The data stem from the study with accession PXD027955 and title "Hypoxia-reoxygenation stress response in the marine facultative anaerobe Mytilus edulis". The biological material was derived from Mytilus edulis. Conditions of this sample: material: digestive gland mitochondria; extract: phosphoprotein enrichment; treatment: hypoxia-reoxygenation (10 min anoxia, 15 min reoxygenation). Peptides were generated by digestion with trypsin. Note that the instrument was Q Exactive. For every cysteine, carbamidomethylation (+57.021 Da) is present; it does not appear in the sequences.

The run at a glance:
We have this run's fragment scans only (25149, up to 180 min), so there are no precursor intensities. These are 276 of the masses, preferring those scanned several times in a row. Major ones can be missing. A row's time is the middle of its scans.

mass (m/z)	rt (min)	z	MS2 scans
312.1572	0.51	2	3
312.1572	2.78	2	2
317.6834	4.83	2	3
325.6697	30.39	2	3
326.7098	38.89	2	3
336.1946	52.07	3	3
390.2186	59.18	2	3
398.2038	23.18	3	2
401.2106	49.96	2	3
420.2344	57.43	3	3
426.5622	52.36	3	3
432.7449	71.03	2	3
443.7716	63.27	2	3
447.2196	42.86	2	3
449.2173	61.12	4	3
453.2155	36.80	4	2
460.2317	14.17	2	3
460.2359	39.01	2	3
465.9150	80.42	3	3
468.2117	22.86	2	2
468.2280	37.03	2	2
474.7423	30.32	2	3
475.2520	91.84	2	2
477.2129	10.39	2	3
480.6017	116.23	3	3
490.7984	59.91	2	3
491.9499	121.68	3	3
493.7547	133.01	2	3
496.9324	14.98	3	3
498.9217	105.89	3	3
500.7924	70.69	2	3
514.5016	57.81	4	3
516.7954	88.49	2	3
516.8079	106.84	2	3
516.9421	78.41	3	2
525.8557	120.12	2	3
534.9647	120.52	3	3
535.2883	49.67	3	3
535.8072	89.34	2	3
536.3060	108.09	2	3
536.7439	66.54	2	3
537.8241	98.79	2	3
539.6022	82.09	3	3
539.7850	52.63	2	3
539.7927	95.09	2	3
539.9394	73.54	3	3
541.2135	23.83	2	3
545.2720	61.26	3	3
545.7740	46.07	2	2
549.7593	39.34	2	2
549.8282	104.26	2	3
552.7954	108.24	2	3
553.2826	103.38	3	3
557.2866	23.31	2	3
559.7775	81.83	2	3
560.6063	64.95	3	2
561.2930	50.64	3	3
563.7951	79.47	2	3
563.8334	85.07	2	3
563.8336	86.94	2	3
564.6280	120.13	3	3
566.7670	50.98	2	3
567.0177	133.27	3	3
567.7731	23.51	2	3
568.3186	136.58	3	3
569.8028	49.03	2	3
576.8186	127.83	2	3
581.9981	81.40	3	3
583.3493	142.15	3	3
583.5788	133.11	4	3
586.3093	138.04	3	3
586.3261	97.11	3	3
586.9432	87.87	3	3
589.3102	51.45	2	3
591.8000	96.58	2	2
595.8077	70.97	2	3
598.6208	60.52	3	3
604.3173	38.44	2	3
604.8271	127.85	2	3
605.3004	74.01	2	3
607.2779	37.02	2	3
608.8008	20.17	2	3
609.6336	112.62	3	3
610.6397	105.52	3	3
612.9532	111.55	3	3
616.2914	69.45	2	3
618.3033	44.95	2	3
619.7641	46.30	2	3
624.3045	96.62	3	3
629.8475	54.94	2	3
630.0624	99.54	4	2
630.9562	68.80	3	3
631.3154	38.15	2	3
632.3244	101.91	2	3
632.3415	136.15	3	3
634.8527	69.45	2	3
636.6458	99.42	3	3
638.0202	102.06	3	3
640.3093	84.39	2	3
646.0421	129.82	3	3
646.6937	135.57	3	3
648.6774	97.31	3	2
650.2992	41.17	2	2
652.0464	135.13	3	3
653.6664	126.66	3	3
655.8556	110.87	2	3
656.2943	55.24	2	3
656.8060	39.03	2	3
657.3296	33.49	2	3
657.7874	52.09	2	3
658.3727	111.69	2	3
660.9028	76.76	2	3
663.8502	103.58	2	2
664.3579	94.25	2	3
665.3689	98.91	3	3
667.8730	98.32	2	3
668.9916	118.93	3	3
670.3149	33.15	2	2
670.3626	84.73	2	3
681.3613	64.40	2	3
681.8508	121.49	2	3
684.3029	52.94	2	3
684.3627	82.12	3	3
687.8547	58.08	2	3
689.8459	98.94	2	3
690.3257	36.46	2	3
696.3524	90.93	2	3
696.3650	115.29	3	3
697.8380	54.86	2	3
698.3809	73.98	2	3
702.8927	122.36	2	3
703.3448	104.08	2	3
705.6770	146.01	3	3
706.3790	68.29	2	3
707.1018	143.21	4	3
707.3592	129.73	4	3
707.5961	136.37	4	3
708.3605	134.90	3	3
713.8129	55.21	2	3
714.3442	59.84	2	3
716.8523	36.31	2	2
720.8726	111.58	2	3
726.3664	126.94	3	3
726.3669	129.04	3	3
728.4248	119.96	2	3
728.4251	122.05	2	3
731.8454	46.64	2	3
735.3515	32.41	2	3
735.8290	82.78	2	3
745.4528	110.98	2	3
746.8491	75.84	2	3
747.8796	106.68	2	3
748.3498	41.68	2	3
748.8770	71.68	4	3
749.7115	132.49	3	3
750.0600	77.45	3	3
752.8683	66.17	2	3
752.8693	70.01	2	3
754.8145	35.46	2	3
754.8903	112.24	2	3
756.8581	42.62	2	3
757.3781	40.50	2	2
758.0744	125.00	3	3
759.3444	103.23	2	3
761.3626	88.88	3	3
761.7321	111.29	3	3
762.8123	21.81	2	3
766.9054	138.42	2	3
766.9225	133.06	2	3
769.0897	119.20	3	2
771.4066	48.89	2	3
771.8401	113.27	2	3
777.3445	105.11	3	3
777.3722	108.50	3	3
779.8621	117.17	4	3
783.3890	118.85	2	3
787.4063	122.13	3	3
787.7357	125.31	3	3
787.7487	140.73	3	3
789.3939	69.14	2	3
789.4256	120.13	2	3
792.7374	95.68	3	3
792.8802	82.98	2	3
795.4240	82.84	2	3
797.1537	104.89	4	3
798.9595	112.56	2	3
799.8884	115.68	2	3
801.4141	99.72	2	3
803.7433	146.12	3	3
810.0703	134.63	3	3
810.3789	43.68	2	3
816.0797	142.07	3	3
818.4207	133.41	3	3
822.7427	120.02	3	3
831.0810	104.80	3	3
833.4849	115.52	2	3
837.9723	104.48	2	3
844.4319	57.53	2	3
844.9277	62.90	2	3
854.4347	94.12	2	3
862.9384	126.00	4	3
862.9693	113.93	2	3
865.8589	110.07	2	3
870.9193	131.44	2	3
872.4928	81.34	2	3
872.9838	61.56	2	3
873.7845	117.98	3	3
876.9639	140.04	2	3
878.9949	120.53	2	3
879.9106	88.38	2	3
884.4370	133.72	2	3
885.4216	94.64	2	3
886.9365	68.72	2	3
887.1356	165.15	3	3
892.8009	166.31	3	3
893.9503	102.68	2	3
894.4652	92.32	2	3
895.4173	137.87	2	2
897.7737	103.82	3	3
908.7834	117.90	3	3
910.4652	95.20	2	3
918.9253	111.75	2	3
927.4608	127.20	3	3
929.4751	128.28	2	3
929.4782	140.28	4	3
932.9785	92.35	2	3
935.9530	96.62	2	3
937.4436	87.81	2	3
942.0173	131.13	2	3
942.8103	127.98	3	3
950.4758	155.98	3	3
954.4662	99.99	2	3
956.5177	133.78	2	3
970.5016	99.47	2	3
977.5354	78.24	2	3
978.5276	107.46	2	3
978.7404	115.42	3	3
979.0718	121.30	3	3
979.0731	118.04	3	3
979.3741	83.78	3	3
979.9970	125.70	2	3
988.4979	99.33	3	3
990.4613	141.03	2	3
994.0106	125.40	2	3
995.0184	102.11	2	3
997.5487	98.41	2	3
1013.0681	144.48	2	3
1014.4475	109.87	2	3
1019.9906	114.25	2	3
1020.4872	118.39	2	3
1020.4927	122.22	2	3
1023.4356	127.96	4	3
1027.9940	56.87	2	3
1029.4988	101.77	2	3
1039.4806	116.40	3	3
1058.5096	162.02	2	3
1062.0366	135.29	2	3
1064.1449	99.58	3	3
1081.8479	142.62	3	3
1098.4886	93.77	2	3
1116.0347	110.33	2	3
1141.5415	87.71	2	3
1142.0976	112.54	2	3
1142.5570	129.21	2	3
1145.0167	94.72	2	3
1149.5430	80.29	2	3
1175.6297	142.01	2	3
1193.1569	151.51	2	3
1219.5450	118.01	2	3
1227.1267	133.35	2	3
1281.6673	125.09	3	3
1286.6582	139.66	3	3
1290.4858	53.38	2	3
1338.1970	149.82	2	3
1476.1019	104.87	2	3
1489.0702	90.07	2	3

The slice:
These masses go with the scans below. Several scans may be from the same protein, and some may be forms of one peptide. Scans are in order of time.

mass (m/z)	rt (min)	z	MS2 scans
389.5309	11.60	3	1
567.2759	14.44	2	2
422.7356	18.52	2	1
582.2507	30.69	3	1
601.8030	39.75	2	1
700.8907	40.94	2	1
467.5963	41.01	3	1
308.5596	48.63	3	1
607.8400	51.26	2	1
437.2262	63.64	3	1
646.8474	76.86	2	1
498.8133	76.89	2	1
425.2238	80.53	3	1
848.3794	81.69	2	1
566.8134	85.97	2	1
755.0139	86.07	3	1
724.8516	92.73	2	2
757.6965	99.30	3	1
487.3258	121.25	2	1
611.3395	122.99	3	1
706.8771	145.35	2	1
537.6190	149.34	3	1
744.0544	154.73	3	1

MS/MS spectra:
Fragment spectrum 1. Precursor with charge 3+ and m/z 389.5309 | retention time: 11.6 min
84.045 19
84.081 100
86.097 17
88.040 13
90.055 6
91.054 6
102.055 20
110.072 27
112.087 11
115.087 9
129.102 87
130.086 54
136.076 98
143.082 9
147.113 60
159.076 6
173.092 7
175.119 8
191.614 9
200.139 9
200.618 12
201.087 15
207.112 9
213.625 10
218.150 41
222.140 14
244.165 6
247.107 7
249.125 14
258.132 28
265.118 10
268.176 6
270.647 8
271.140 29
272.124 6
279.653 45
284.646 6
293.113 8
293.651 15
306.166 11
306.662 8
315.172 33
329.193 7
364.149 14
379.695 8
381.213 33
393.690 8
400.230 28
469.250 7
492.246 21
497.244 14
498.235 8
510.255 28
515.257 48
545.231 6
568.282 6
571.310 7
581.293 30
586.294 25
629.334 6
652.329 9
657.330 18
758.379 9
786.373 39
Possible identities:
1. RKDDAAEYAK [confident, 99%]
Annotation: imm E-H2O (84.045), imm K-NH3 (84.081), imm D (88.040), imm E (102.055), imm R-NH3 (112.087), internal AA-CO (115.087), y1-H2O (129.102), y1-NH3 (130.086), imm Y (136.076), internal AA (143.082), y1 (147.113), internal AE-CO (173.092), b3-H2O^2+ (191.614), y2-H2O (200.139), b3^2+ (200.618), internal AE (201.087), y2 (218.150), b4-H2O^2+ (249.125), b4^2+ (258.132), internal EY-CO (265.118), b2-NH3 (268.176), internal AAE (272.124), b5-H2O^2+ (284.646), internal EY (293.113), b5^2+ (293.651), internal AEY (364.149), y3 (381.213), b7^2+ (393.690), b3 (400.230), y4-H2O (492.246), b4-H2O (497.244), b4-NH3 (498.235), y4 (510.255), b4 (515.257), b5-H2O (568.282), y5 (581.293), b5 (586.294), a6 (629.334), y6 (652.329), b6 (657.330), a7 (758.379), b7 (786.373)

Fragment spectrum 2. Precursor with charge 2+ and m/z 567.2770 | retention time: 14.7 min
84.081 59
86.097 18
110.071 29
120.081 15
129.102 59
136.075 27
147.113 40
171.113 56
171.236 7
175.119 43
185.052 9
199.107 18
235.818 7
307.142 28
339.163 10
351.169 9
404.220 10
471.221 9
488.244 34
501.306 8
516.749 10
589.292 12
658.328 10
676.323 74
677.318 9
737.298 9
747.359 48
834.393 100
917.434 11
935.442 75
Possible identities:
1. TPTSASTPSER [confident, 99%]
Annotation: a2 (171.113), y1 (175.119), b2 (199.107), y4-NH3 (471.221), y4 (488.244), y10^2+ (516.749), y5 (589.292), y6 (676.323), y7 (747.359), y8 (834.393), y9-H2O (917.434), y9 (935.442)

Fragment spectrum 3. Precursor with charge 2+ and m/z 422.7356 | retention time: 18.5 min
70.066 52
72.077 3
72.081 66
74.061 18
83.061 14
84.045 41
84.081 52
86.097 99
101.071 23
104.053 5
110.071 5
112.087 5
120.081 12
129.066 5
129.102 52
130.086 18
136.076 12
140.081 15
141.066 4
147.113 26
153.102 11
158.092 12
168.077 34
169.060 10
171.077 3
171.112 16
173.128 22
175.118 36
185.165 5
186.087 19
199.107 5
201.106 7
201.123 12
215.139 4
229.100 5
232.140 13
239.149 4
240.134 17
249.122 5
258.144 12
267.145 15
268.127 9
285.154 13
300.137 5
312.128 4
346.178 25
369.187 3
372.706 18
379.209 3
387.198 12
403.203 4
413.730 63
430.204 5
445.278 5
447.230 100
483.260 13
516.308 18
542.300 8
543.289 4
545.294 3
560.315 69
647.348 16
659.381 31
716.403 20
Possible identities:
1. QGVLTNGR [confident, 99%]
Annotation: imm V (72.081), imm T (74.061), imm Q-NH3 (84.045), imm L/I (86.097), a1 (101.071), imm R-NH3 (112.087), a2 (158.092), b2-H2O (168.077), b2-NH3 (169.060), y1 (175.118), b2 (186.087), internal LT (215.139), y2 (232.140), b3-H2O (267.145), b3-NH3 (268.127), b3 (285.154), y3 (346.178), prec-H2O^2+ (413.730), y4-NH3 (430.204), y4 (447.230), y5-H2O (542.300), y5-NH3 (543.289), y5 (560.315), y6 (659.381), y7 (716.403)

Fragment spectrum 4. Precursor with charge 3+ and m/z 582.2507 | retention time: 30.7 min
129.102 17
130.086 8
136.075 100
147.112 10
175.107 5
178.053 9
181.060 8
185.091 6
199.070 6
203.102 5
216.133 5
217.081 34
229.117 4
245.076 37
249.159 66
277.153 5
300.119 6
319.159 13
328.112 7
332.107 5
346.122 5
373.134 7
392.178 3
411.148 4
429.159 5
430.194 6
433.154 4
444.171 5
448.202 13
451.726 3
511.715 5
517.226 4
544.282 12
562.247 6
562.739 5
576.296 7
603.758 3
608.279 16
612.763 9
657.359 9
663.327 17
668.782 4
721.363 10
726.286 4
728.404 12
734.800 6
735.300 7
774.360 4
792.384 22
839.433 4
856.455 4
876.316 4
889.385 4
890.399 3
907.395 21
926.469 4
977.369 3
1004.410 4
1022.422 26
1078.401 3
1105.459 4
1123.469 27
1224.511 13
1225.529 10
Possible identities:
1. YIDETTDDESKEGDK [confident, 99%]
Annotation: y1-H2O (129.102), y1-NH3 (130.086), imm Y (136.075), y1 (147.112), internal TT-CO (175.107), internal TT-H2O (185.091), internal TD-H2O (199.070), internal TT (203.102), internal SK (216.133), internal TD (217.081), internal ID (229.117), internal DE (245.076), a2 (249.159), b2 (277.153), y3 (319.159), internal DET-H2O (328.112), internal TDD (332.107), internal DET (346.122), b3 (392.178), y4-H2O (430.194), internal TTDD (433.154), y4 (448.202), y9^2+ (511.715), y5 (576.296), y11-H2O^2+ (603.758), y11^2+ (612.763), y6 (663.327), y13-NH3^2+ (726.286), y13^2+ (734.800), y13^2+ M+1 (735.300), y7-H2O (774.360), y8-H2O (889.385), y8 (907.395), y9-H2O (1004.410), y9 (1022.422), y10-H2O (1105.459), y10 (1123.469), y11 (1224.511)

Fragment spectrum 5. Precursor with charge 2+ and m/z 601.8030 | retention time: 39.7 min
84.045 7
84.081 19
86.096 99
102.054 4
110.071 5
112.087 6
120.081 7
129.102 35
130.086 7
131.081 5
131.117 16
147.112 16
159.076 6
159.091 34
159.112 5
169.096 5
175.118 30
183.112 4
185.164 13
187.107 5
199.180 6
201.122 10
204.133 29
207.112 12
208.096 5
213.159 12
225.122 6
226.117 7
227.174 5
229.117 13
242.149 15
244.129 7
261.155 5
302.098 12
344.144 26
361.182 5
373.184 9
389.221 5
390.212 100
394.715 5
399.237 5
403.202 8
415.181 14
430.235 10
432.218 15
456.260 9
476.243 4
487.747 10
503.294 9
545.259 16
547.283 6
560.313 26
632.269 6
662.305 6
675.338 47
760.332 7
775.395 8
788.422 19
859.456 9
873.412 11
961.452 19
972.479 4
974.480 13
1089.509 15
Possible identities:
1. IDDAIDKAADR [confident, 99%]
Annotation: imm K-NH3 (84.081), imm L/I (86.096), imm R-NH3 (112.087), y1 (175.118), a2 (201.122), b2 (229.117), internal DK (244.129), internal DDA (302.098), b3 (344.144), y3 (361.182), y7^2+ (394.715), b4 (415.181), y8^2+ (430.235), y4 (432.218), y9^2+ (487.747), y10^2+ (545.259), y5 (560.313), y6 (675.338), y7 (788.422), y8 (859.456), y9 (974.480), y10 (1089.509)

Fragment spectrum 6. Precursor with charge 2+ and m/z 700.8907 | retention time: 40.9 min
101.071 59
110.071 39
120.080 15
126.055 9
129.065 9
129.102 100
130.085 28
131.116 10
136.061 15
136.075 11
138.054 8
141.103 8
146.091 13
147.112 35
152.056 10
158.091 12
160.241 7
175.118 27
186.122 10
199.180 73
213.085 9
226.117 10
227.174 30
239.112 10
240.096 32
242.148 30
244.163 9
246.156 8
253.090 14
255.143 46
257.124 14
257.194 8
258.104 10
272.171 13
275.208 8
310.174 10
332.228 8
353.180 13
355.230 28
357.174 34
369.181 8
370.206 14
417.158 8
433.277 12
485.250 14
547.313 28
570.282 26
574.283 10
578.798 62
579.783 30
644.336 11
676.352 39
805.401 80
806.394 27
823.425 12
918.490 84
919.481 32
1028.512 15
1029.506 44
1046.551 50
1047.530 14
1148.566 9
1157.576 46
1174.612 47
Possible identities:
1. ILQQLEENTGKK [confident, 99%]
Annotation: imm Q (101.071), y1-H2O (129.102), y1-NH3 (130.085), y1 (147.112), internal GK (186.122), a2 (199.180), b2 (227.174), internal LQ (242.148), internal QQ (257.124), y2-H2O (257.194), y2 (275.208), y3 (332.228), b3 (355.230), internal LQQ (370.206), y4 (433.277), y5 (547.313), y10-H2O^2+ (578.798), y6 (676.352), y7 (805.401), y8 (918.490), y9-NH3 (1029.506), y9 (1046.551), y10-NH3 (1157.576), y10 (1174.612)

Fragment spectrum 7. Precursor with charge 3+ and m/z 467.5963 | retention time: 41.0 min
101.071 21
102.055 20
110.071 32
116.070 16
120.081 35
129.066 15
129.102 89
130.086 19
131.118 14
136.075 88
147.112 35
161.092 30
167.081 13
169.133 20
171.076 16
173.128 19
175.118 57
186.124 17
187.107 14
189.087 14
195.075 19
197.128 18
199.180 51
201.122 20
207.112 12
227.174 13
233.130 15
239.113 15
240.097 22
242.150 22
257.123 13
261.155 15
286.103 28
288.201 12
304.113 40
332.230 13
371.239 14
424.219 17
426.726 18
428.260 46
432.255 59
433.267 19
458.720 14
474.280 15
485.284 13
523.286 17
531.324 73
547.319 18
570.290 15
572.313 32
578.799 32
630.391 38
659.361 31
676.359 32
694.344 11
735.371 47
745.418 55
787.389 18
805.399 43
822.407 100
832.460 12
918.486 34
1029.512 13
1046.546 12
Same neutral mass as scan 6, at another charge and at about the same time. The peaks in common include that scan's b2, y1, y3, y5, y6, y7, y8 and y9.
Possible identities:
1. ILQQLEENTGKK [confident, 99%]
Annotation: imm Q (101.071), imm E (102.055), y1-H2O (129.102), y1-NH3 (130.086), y1 (147.112), a2 (199.180), b2 (227.174), y3 (332.230), y5 (547.319), y10-H2O^2+ (578.799), y6 (676.359), y7-H2O (787.389), y7 (805.399), y8 (918.486), y9-NH3 (1029.512), y9 (1046.546)
Further peaks fit a co-eluting peptide: TSDVVGSIR/2 at m/z 467.25, with y1 (175.118), b2 (189.087), y2 (288.201), b3 (304.113), y4 (432.255), y5 (531.324), y6 (630.391), y7 (745.418)

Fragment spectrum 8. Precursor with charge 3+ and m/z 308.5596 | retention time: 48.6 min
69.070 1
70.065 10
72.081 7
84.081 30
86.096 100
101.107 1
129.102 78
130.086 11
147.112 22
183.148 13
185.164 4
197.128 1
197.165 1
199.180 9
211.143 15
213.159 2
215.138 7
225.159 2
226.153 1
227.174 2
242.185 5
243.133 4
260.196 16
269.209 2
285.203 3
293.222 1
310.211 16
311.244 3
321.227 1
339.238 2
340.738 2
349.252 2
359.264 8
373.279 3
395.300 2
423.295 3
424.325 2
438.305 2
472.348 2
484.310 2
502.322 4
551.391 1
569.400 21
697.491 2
Possible identities:
1. LIKPIVLK [confident, 99%]
Annotation: imm P (70.065), imm V (72.081), imm K-NH3 (84.081), imm L/I (86.096), imm K (101.107), y1-H2O (129.102), y1-NH3 (130.086), y1 (147.112), internal PI-CO (183.148), internal IV-CO (185.164), a2 (199.180), internal PI (211.143), internal IV (213.159), internal KP (226.153), b2 (227.174), y2-H2O (242.185), y2 (260.196), y5^2+ (285.203), internal PIV (310.211), internal IKP (339.238), y6-NH3^2+ (340.738), y6^2+ (349.252), y3 (359.264), internal PIVL (423.295), internal KPIV (438.305), y4 (472.348), y5 (569.400), y6 (697.491)

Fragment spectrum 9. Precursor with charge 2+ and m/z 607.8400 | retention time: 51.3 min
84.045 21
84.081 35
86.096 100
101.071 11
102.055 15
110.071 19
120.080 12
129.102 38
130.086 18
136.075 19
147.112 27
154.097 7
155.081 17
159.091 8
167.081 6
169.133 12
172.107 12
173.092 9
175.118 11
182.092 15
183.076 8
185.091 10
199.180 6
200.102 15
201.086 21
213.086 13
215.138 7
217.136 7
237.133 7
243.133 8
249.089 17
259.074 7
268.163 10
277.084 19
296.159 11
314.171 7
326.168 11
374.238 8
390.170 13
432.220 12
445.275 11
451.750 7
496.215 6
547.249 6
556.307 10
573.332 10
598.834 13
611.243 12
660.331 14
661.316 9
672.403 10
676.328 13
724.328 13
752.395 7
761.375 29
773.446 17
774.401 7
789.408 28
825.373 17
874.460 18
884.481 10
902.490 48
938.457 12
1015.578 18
Possible identities:
1. QAIETVQANIK [confident, 99%]
Annotation: imm E-H2O (84.045), imm K-NH3 (84.081), imm L/I (86.096), a1 (101.071), imm E (102.055), y1-H2O (129.102), y1-NH3 (130.086), y1 (147.112), a2 (172.107), b2-H2O (182.092), b2-NH3 (183.076), b2 (200.102), internal IE-CO (215.138), internal IE (243.133), b3-NH3 (296.159), internal AIE (314.171), y3 (374.238), y4 (445.275), y8^2+ (451.750), y5-NH3 (556.307), y5 (573.332), prec-H2O^2+ (598.834), y6 (672.403), b7-H2O (752.395), y7 (773.446), y8-H2O (884.481), y8 (902.490), b9-NH3 (938.457), y9 (1015.578)

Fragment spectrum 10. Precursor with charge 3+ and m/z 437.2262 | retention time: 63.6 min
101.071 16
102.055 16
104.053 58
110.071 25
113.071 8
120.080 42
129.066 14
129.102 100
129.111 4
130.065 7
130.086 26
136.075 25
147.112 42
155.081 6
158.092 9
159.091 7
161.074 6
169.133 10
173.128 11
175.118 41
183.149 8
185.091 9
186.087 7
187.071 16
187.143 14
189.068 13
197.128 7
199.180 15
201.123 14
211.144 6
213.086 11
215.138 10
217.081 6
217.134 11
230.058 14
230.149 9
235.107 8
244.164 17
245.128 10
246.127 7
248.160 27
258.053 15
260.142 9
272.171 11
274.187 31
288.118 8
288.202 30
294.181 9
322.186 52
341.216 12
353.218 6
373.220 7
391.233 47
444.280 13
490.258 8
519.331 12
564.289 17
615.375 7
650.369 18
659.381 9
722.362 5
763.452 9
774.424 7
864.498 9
Possible identities:
1. MGAGETIMKPFK [confident, 99%]
Annotation: imm E (102.055), imm M (104.053), imm F (120.080), y1-H2O (129.102), y1-NH3 (130.086), y1 (147.112), a2 (161.074), internal GAG (186.087), b2 (189.068), internal GET (288.118), y2 (294.181), y3-H2O (373.220), y3 (391.233), y4 (519.331), y5 (650.369), y6 (763.452), y7 (864.498)

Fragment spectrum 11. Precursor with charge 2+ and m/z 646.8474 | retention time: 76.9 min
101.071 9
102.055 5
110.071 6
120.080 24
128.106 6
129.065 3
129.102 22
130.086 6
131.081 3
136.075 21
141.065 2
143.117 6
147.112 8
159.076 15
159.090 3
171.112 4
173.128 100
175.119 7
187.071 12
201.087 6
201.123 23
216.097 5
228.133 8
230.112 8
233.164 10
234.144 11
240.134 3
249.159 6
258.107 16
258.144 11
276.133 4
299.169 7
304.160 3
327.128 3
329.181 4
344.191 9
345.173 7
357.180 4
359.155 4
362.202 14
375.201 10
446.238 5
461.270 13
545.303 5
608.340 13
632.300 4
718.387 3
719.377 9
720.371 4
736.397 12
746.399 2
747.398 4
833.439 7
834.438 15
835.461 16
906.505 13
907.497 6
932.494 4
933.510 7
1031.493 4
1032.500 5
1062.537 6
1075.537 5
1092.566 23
Possible identities:
1. SIGEAVQFVQSK [confident, 99%]
Annotation: imm Q (101.071), imm E (102.055), imm F (120.080), y1-H2O (129.102), y1-NH3 (130.086), internal IG-CO (143.117), y1 (147.112), internal GE-CO (159.076), internal IG (171.112), a2 (173.128), internal GE (187.071), internal EA (201.087), b2 (201.123), internal QS (216.097), internal VQ (228.133), y2 (234.144), b3-H2O (240.134), internal GEA (258.107), b3 (258.144), internal QF (276.133), internal AVQ (299.169), y3-H2O (344.191), y3-NH3 (345.173), y3 (362.202), internal VQF (375.201), internal AVQF (446.238), y4 (461.270), y5 (608.340), y6-H2O (718.387), y6-NH3 (719.377), y6 (736.397), y7 (835.461), y8 (906.505), y10-NH3 (1075.537), y10 (1092.566)

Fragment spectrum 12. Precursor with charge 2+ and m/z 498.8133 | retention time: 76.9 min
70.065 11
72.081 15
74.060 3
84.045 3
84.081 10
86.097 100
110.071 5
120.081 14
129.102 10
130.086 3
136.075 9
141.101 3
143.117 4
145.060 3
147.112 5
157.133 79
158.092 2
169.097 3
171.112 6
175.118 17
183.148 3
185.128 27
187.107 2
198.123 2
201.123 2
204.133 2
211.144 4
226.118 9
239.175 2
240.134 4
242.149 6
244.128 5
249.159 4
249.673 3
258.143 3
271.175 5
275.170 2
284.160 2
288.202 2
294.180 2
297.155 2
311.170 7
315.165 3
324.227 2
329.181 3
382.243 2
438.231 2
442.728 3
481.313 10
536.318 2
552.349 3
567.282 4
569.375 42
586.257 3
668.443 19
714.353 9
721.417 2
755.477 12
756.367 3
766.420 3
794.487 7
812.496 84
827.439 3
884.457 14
Possible identities:
1. ALGSVAPLLR [confident, 99%]
Annotation: imm P (70.065), imm V (72.081), imm L/I (86.097), internal AP-CO (141.101), internal LG-CO (143.117), internal GS (145.060), a2 (157.133), y1-NH3 (158.092), internal AP (169.097), internal LG (171.112), y1 (175.118), internal PL-CO (183.148), b2 (185.128), internal SV (187.107), internal PL (211.144), internal GSV-H2O (226.118), internal LGS-H2O (240.134), b3 (242.149), internal GSV (244.128), internal LGS (258.143), y2-NH3 (271.175), y2 (288.202), b4-H2O (311.170), internal GSVA (315.165), internal PLL (324.227), b4 (329.181), y4-NH3 (481.313), y5-NH3 (552.349), y5 (569.375), y6 (668.443), y7 (755.477), y8-H2O (794.487), y8 (812.496)

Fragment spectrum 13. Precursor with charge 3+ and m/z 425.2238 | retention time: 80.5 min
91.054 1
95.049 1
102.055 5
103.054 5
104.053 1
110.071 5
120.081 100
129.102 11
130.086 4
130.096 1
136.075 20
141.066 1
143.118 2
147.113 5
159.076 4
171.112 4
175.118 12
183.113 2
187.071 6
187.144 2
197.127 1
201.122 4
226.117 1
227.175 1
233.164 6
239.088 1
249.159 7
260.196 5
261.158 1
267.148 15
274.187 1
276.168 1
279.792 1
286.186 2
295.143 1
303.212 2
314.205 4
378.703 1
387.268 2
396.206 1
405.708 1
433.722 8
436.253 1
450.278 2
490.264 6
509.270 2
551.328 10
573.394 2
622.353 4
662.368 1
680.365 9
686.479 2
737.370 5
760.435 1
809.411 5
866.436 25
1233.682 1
Possible identities:
1. FFLGEETFKR [confident, 99%]
Annotation: imm E (102.055), imm F (120.081), internal LG-CO (143.118), internal GE-CO (159.076), internal LG (171.112), y1 (175.118), internal GE (187.071), internal FL-CO (233.164), internal FL (261.158), a2 (267.148), y4^2+ (276.168), y2-NH3 (286.186), b2 (295.143), y2 (303.212), y6-H2O^2+ (396.206), y7^2+ (433.722), y3 (450.278), y8^2+ (490.264), y4 (551.328), y5-H2O (662.368), y5 (680.365), y6 (809.411), y7 (866.436)

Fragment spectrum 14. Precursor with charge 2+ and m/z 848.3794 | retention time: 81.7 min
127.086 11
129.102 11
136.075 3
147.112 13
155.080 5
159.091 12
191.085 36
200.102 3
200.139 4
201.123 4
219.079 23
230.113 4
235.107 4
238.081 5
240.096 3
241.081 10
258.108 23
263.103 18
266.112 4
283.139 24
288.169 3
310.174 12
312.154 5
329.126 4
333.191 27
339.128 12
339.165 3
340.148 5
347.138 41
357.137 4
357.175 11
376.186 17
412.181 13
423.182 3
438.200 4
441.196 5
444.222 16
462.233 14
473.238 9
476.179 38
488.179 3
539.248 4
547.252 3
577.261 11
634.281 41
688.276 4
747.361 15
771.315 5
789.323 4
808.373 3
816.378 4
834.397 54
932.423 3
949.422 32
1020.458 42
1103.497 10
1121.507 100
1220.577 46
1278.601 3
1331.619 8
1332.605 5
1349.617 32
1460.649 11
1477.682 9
Possible identities:
1. M[Oxidation]AQEVTADSLGDEWK [confident, 99%]
Annotation: y1-H2O (129.102), y1 (147.112), b2-CH4SO (155.080), imm W (159.091), a2 (191.085), internal AQ (200.102), internal VT (201.123), b2 (219.079), internal QE-CO (230.113), internal QE-H2O (240.096), internal QE (258.108), b3-CH4SO (283.139), b3-H2O (329.126), y2 (333.191), internal QEV-H2O (339.165), b3 (347.138), internal QEV (357.175), b4-CH4SO (412.181), y3-H2O (444.222), y3 (462.233), b4 (476.179), internal GDEW (488.179), y4 (577.261), y5 (634.281), y6 (747.361), prec-CH4SO^2+ (816.378), y7 (834.397), y8 (949.422), y9 (1020.458), y10-H2O (1103.497), y10 (1121.507), y11 (1220.577), y12-H2O (1331.619), y12 (1349.617), y13-NH3 (1460.649), y13 (1477.682)

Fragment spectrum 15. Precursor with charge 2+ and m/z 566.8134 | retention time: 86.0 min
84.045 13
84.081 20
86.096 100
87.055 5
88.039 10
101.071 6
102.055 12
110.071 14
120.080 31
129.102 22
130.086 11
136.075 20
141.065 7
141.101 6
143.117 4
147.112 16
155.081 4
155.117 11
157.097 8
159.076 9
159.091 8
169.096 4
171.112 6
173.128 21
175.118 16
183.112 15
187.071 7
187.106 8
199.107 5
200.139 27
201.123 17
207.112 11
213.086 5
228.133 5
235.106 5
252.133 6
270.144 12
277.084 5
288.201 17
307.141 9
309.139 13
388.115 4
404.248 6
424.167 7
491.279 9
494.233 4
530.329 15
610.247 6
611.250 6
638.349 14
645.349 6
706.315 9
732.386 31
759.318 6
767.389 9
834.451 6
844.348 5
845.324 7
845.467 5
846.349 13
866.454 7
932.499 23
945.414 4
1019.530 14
Possible identities:
1. LSSLSDIELR [confident, 99%]
Annotation: imm E-H2O (84.045), imm L/I (86.096), imm D (88.039), imm E (102.055), a2 (173.128), y1 (175.118), b2-H2O (183.112), b2 (201.123), b3-H2O (270.144), y2 (288.201), y4 (530.329), y5 (645.349), y6 (732.386), y7 (845.467), y8 (932.499), y9 (1019.530)

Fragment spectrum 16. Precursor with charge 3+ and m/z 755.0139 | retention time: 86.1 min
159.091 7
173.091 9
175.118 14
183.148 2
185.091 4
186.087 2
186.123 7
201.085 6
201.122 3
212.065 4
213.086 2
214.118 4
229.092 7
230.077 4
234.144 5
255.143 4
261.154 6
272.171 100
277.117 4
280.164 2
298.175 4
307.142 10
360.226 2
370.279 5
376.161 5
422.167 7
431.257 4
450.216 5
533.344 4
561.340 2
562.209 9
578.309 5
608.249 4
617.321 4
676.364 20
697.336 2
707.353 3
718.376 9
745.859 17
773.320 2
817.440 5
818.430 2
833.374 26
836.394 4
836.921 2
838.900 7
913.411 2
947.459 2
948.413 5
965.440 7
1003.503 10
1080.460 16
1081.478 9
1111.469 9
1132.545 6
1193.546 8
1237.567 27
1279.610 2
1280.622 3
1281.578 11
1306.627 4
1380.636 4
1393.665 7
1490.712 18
Possible identities:
1. AEGQSNWPSLIDEEEKSESK [confident, 99%]
Annotation: imm W (159.091), a2 (173.091), b2 (201.085), y2 (234.144), internal PSL-H2O (280.164), internal PSL (298.175), y4 (450.216), y5 (578.309), y12^2+ (697.336), y6 (707.353), y13^2+ (745.859), b7 (773.320), y7 (836.394), y14^2+ (838.900), y8-NH3 (948.413), y8 (965.440), y9 (1080.460), y10 (1193.546), b12-NH3 (1281.578), y11 (1306.627), y12 (1393.665), y13 (1490.712)
Further peaks fit a co-eluting peptide: KVGIYDPFSDDPR/2 at m/z 754.87, with y1 (175.118), y2 (272.171), b6 (676.364), y7 (833.374), y9 (1111.469), b11 (1237.567), y12 (1380.636)

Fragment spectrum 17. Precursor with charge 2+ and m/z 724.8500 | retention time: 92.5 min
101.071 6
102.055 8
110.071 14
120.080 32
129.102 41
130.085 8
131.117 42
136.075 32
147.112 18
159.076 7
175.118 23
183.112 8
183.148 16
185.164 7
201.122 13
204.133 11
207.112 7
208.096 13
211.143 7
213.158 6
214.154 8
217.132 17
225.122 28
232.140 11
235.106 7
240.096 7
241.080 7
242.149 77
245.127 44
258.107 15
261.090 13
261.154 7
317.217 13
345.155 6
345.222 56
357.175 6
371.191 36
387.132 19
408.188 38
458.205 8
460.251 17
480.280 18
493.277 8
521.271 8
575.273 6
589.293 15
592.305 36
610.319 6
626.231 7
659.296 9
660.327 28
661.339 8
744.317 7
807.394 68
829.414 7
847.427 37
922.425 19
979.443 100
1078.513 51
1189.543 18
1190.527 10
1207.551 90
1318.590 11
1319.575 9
Possible identities:
1. LQEVGDFAEDIGR [fairly confident, 90%]
Annotation: imm Q (101.071), imm E (102.055), imm F (120.080), y1 (175.118), a2 (214.154), b2-NH3 (225.122), y2 (232.140), internal QE-H2O (240.096), b2 (242.149), internal QE (258.107), y3 (345.222), internal QEV (357.175), b3 (371.191), y4 (460.251), y5 (589.293), y6 (660.327), y7 (807.394), y8 (922.425), y9 (979.443), y10 (1078.513), y11-H2O (1189.543), y11-NH3 (1190.527), y11 (1207.551), y12-NH3 (1318.590)

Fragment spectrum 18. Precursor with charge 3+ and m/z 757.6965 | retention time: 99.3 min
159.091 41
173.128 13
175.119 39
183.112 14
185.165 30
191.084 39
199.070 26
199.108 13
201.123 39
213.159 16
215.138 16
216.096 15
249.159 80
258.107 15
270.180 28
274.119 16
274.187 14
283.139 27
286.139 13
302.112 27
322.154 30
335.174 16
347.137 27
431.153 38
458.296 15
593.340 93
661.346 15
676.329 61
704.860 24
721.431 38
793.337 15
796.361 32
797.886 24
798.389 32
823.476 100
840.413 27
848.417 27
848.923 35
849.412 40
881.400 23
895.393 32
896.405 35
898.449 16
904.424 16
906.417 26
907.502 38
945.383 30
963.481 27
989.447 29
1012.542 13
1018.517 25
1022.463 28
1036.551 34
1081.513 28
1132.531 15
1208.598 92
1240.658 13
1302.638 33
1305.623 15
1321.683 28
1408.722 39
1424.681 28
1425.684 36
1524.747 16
Possible identities:
1. M[Oxidation]AQEVTADSLGDEWKGYVVR via the M+1 peak [confident, 99%]
Annotation: imm W (159.091), y1 (175.119), a2 (191.084), y2 (274.187), b3-CH4SO (283.139), internal LGD (286.139), b3 (347.137), internal DEW (431.153), y5 (593.340), y11^2+ (661.346), y12^2+ (704.860), y6 (721.431), y14^2+ (797.886), y14^2+ M+1 (798.389), y15^2+ (848.417), y15^2+ M+1 (848.923), y7 (907.502), y8 (1036.551), y10 (1208.598), y11 (1321.683), y12 (1408.722)

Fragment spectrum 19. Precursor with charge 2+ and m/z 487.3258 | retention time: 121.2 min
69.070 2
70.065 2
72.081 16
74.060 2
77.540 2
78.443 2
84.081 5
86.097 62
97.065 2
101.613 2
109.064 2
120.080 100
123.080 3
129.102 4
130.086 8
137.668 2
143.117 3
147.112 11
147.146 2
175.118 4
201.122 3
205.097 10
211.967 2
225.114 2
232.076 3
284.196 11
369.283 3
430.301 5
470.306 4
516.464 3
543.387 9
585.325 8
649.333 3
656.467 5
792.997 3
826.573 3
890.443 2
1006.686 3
Possible identities:
1. FGLLIGLIK [confident, 99%]
Annotation: imm K-NH3 (84.081), imm L/I (86.097), imm F (120.080), y1-H2O (129.102), y1-NH3 (130.086), y1 (147.112), b2 (205.097), internal GLL (284.196), y4 (430.301), y5 (543.387), y6 (656.467), y8 (826.573)

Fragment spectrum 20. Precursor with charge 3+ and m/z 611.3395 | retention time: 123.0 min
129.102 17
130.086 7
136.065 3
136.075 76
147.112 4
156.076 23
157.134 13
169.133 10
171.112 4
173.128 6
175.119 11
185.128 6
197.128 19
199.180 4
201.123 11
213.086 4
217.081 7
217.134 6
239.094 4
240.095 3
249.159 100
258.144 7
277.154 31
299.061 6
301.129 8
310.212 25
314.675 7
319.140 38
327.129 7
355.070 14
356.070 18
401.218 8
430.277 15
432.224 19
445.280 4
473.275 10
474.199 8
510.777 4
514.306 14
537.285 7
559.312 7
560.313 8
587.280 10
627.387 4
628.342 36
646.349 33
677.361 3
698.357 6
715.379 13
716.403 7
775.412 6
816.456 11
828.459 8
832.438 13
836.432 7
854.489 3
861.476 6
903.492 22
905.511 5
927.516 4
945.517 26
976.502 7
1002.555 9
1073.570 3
Possible identities:
1. KLPDNFLVSGLSEVVGR via the M+2 peak [fairly confident, 90%]
Annotation: y1 (175.119), internal SGL (258.144), y6-H2O^2+ (314.675), internal PDN (327.129), y4 (430.277), internal PDNF (474.199), y5 (559.312), y5 M+1 (560.313), internal PDNFL (587.280), y6-H2O (628.342), y6 (646.349), b6-NH3 (698.357), b6 (715.379), y8 (816.456), b7 (828.459), y9 (903.492), b8 (927.516), y10 (1002.555)

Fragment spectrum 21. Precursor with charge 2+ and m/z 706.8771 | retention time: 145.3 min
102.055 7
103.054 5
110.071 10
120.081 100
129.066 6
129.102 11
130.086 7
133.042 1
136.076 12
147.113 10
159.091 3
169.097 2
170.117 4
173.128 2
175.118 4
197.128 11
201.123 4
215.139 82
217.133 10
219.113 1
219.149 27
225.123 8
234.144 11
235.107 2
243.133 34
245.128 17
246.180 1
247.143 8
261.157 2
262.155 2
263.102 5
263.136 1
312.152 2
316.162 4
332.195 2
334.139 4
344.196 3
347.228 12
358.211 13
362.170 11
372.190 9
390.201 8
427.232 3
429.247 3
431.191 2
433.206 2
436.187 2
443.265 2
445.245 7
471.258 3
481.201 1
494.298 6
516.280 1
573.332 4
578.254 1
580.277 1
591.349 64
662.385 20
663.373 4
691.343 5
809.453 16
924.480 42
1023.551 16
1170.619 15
Possible identities:
1. EIFVDFAPFLSK [confident, 99%]
Annotation: a1 (102.055), imm F (120.081), y1-H2O (129.102), y1-NH3 (130.086), y1 (147.113), internal AP (169.097), internal LS-CO (173.128), internal LS (201.123), a2 (215.139), internal PF-CO (217.133), internal FA (219.113), internal FV-CO (219.149), b2-H2O (225.123), y2 (234.144), internal DF-CO (235.107), b2 (243.133), internal PF (245.128), internal FV (247.143), internal IF (261.157), internal DF (263.102), internal FAP (316.162), internal DFA (334.139), y3 (347.228), internal PFL (358.211), internal FVD (362.170), b3-H2O (372.190), b3 (390.201), internal APFL (429.247), internal DFAP (431.191), internal VDFA (433.206), internal PFLS (445.245), b4-H2O (471.258), y4 (494.298), y5 (591.349), y6 (662.385), y7 (809.453), y8 (924.480), y9 (1023.551), y10 (1170.619)

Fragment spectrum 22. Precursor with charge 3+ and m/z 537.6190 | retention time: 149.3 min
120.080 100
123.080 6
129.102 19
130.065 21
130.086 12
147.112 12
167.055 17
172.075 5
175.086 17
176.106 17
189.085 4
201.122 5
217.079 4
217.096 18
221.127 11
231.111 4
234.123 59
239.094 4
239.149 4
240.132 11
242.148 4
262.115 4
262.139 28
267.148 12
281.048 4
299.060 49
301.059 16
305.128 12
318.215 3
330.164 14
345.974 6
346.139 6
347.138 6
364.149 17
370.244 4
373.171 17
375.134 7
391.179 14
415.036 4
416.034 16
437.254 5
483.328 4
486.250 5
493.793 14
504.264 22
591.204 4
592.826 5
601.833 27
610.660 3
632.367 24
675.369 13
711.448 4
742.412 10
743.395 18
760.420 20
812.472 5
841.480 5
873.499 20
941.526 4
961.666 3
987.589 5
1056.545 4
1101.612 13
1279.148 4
Possible identities:
1. NFFTDLLQKIEDK [confident, 99%]
Annotation: imm F (120.080), y1-H2O (129.102), y1-NH3 (130.086), y1 (147.112), a2 (234.123), internal LQ (242.148), b2 (262.115), y2 (262.139), internal TDL (330.164), internal FTD-H2O (346.139), internal FTD (364.149), internal LQK (370.244), y3-H2O (373.171), y3 (391.179), y7^2+ (437.254), internal LLQK (483.328), y4-H2O (486.250), y8^2+ (493.793), y4 (504.264), y10-H2O^2+ (592.826), y10^2+ (601.833), y5 (632.367), y6-H2O (742.412), y6-NH3 (743.395), y6 (760.420), y7 (873.499), y9 (1101.612)

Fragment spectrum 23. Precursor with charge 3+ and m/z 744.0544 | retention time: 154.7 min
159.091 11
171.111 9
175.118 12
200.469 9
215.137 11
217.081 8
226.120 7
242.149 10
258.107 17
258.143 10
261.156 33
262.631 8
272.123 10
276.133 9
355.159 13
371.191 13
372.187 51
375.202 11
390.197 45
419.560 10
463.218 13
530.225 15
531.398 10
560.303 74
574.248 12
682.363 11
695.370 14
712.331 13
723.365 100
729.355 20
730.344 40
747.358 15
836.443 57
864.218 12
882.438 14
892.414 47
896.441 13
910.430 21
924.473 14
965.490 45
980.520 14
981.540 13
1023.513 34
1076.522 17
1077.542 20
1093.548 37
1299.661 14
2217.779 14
Possible identities:
1. QFVDGLSYLLQEIYGIENK via the M+1 peak [confident, 99%]
Annotation: internal GL (171.111), internal LQ (242.149), internal QE (258.107), internal GLS (258.143), y2 (261.156), internal VDG (272.123), b2 (276.133), internal LQE (371.191), y3-H2O (372.187), b3 (375.202), y3 (390.197), internal EIYG (463.218), b5-NH3 (530.225), y5 (560.303), y6 (723.365), b7-H2O (729.355), b7-NH3 (730.344), b7 (747.358), y7 (836.443), a8 (882.438), b8-H2O (892.414), b8 (910.430), y8 (965.490), b9 (1023.513), y9-NH3 (1076.522), y9 (1093.548)

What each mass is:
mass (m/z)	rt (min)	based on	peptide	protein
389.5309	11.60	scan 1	RKDDAAEYAK	40S ribosomal protein S6 (A0A8S3QFE6)
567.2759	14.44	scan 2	TPTSASTPSER	NBEA (A0A8S3RH47)
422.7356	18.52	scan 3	QGVLTNGR	40S ribosomal protein S6 (A0A8S3QFE6)
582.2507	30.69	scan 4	YIDETTDDESKEGDK	Uncharacterized protein (A0A8S3UNQ8)
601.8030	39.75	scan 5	IDDAIDKAADR	Receptor expression-enhancing protein (A0A8S3TWG9)
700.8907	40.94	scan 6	ILQQLEENTGKK	Coactosin-like protein (A0A8S3SND5)
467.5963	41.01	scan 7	ILQQLEENTGKK	Coactosin-like protein (A0A8S3SND5)
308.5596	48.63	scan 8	LIKPIVLK	Receptor expression-enhancing protein (A0A8S3TWG9)
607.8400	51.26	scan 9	QAIETVQANIK	ANPEP (A0A8S3PQQ9)
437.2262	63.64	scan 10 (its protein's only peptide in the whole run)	MGAGETIMKPFK	Uncharacterized protein C18orf19 homolog A,Uncharacterized protein C18orf19 homolog B,Protein FAM210A (A0A8S3TZM6) (rests on one peptide)
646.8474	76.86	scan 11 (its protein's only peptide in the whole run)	SIGEAVQFVQSK	RDH16 (A0A8S3RD90) (rests on one peptide)
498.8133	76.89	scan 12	ALGSVAPLLR	NBEA (A0A8S3RH47)
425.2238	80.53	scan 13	FFLGEETFKR	ANPEP (A0A8S3PQQ9)
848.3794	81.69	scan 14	M[Oxidation]AQEVTADSLGDEWK	40S ribosomal protein S6 (A0A8S3QFE6)
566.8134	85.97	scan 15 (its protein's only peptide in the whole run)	LSSLSDIELR	TRIM56 (A0A8S3VDC5) (rests on one peptide)
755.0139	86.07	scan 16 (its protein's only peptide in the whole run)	AEGQSNWPSLIDEEEKSESK	Transmembrane protein 115 (A0A8S3QI62) (rests on one peptide)
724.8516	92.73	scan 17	LQEVGDFAEDIGR	Receptor expression-enhancing protein (A0A8S3TWG9)
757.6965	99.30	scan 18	M[Oxidation]AQEVTADSLGDEWKGYVVR via the M+1 peak	40S ribosomal protein S6 (A0A8S3QFE6)
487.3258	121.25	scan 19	FGLLIGLIK	NBEA (A0A8S3RH47)
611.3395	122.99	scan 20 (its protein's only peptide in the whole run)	KLPDNFLVSGLSEVVGR via the M+2 peak	TRIM56 (A0A8S3VDC5) (rests on one peptide)
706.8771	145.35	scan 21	EIFVDFAPFLSK	NBEA (A0A8S3RH47)
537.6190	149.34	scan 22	NFFTDLLQKIEDK	Receptor expression-enhancing protein (A0A8S3TWG9)
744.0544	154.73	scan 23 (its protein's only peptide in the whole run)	QFVDGLSYLLQEIYGIENK via the M+1 peak	RING-type E3 ubiquitin transferase (A0A8S3QKB5) (rests on one peptide)

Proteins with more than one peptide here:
- Scans 1, 3, 14 and 18: 4 peptides of 40S ribosomal protein S6 (MEDL_10260, A0A8S3QFE6). These scans cover residues 32-51, 65-72 and 203-212 of its 242 residues.
- Scans 2, 12, 19 and 21: 4 peptides of NBEA (MEDL_22140, A0A8S3RH47). These scans cover residues 31-39, 1173-1183 and 1516-1537 of its 1861 residues.
- Scans 5, 8, 17 and 22: 4 peptides of Receptor expression-enhancing protein (MEDL_48386, A0A8S3TWG9). These scans cover residues 24-36, 147-154 and 159-182 of its 200 residues.
- Scans 9 and 13: 2 peptides of ANPEP (MEDL_620, A0A8S3PQQ9). These scans cover residues 4-13 and 455-465 of its 618 residues.
- Scans 15 and 20: 2 peptides of TRIM56 (MEDL_66940, A0A8S3VDC5). These scans cover residues 298-314 and 535-544 of its 694 residues.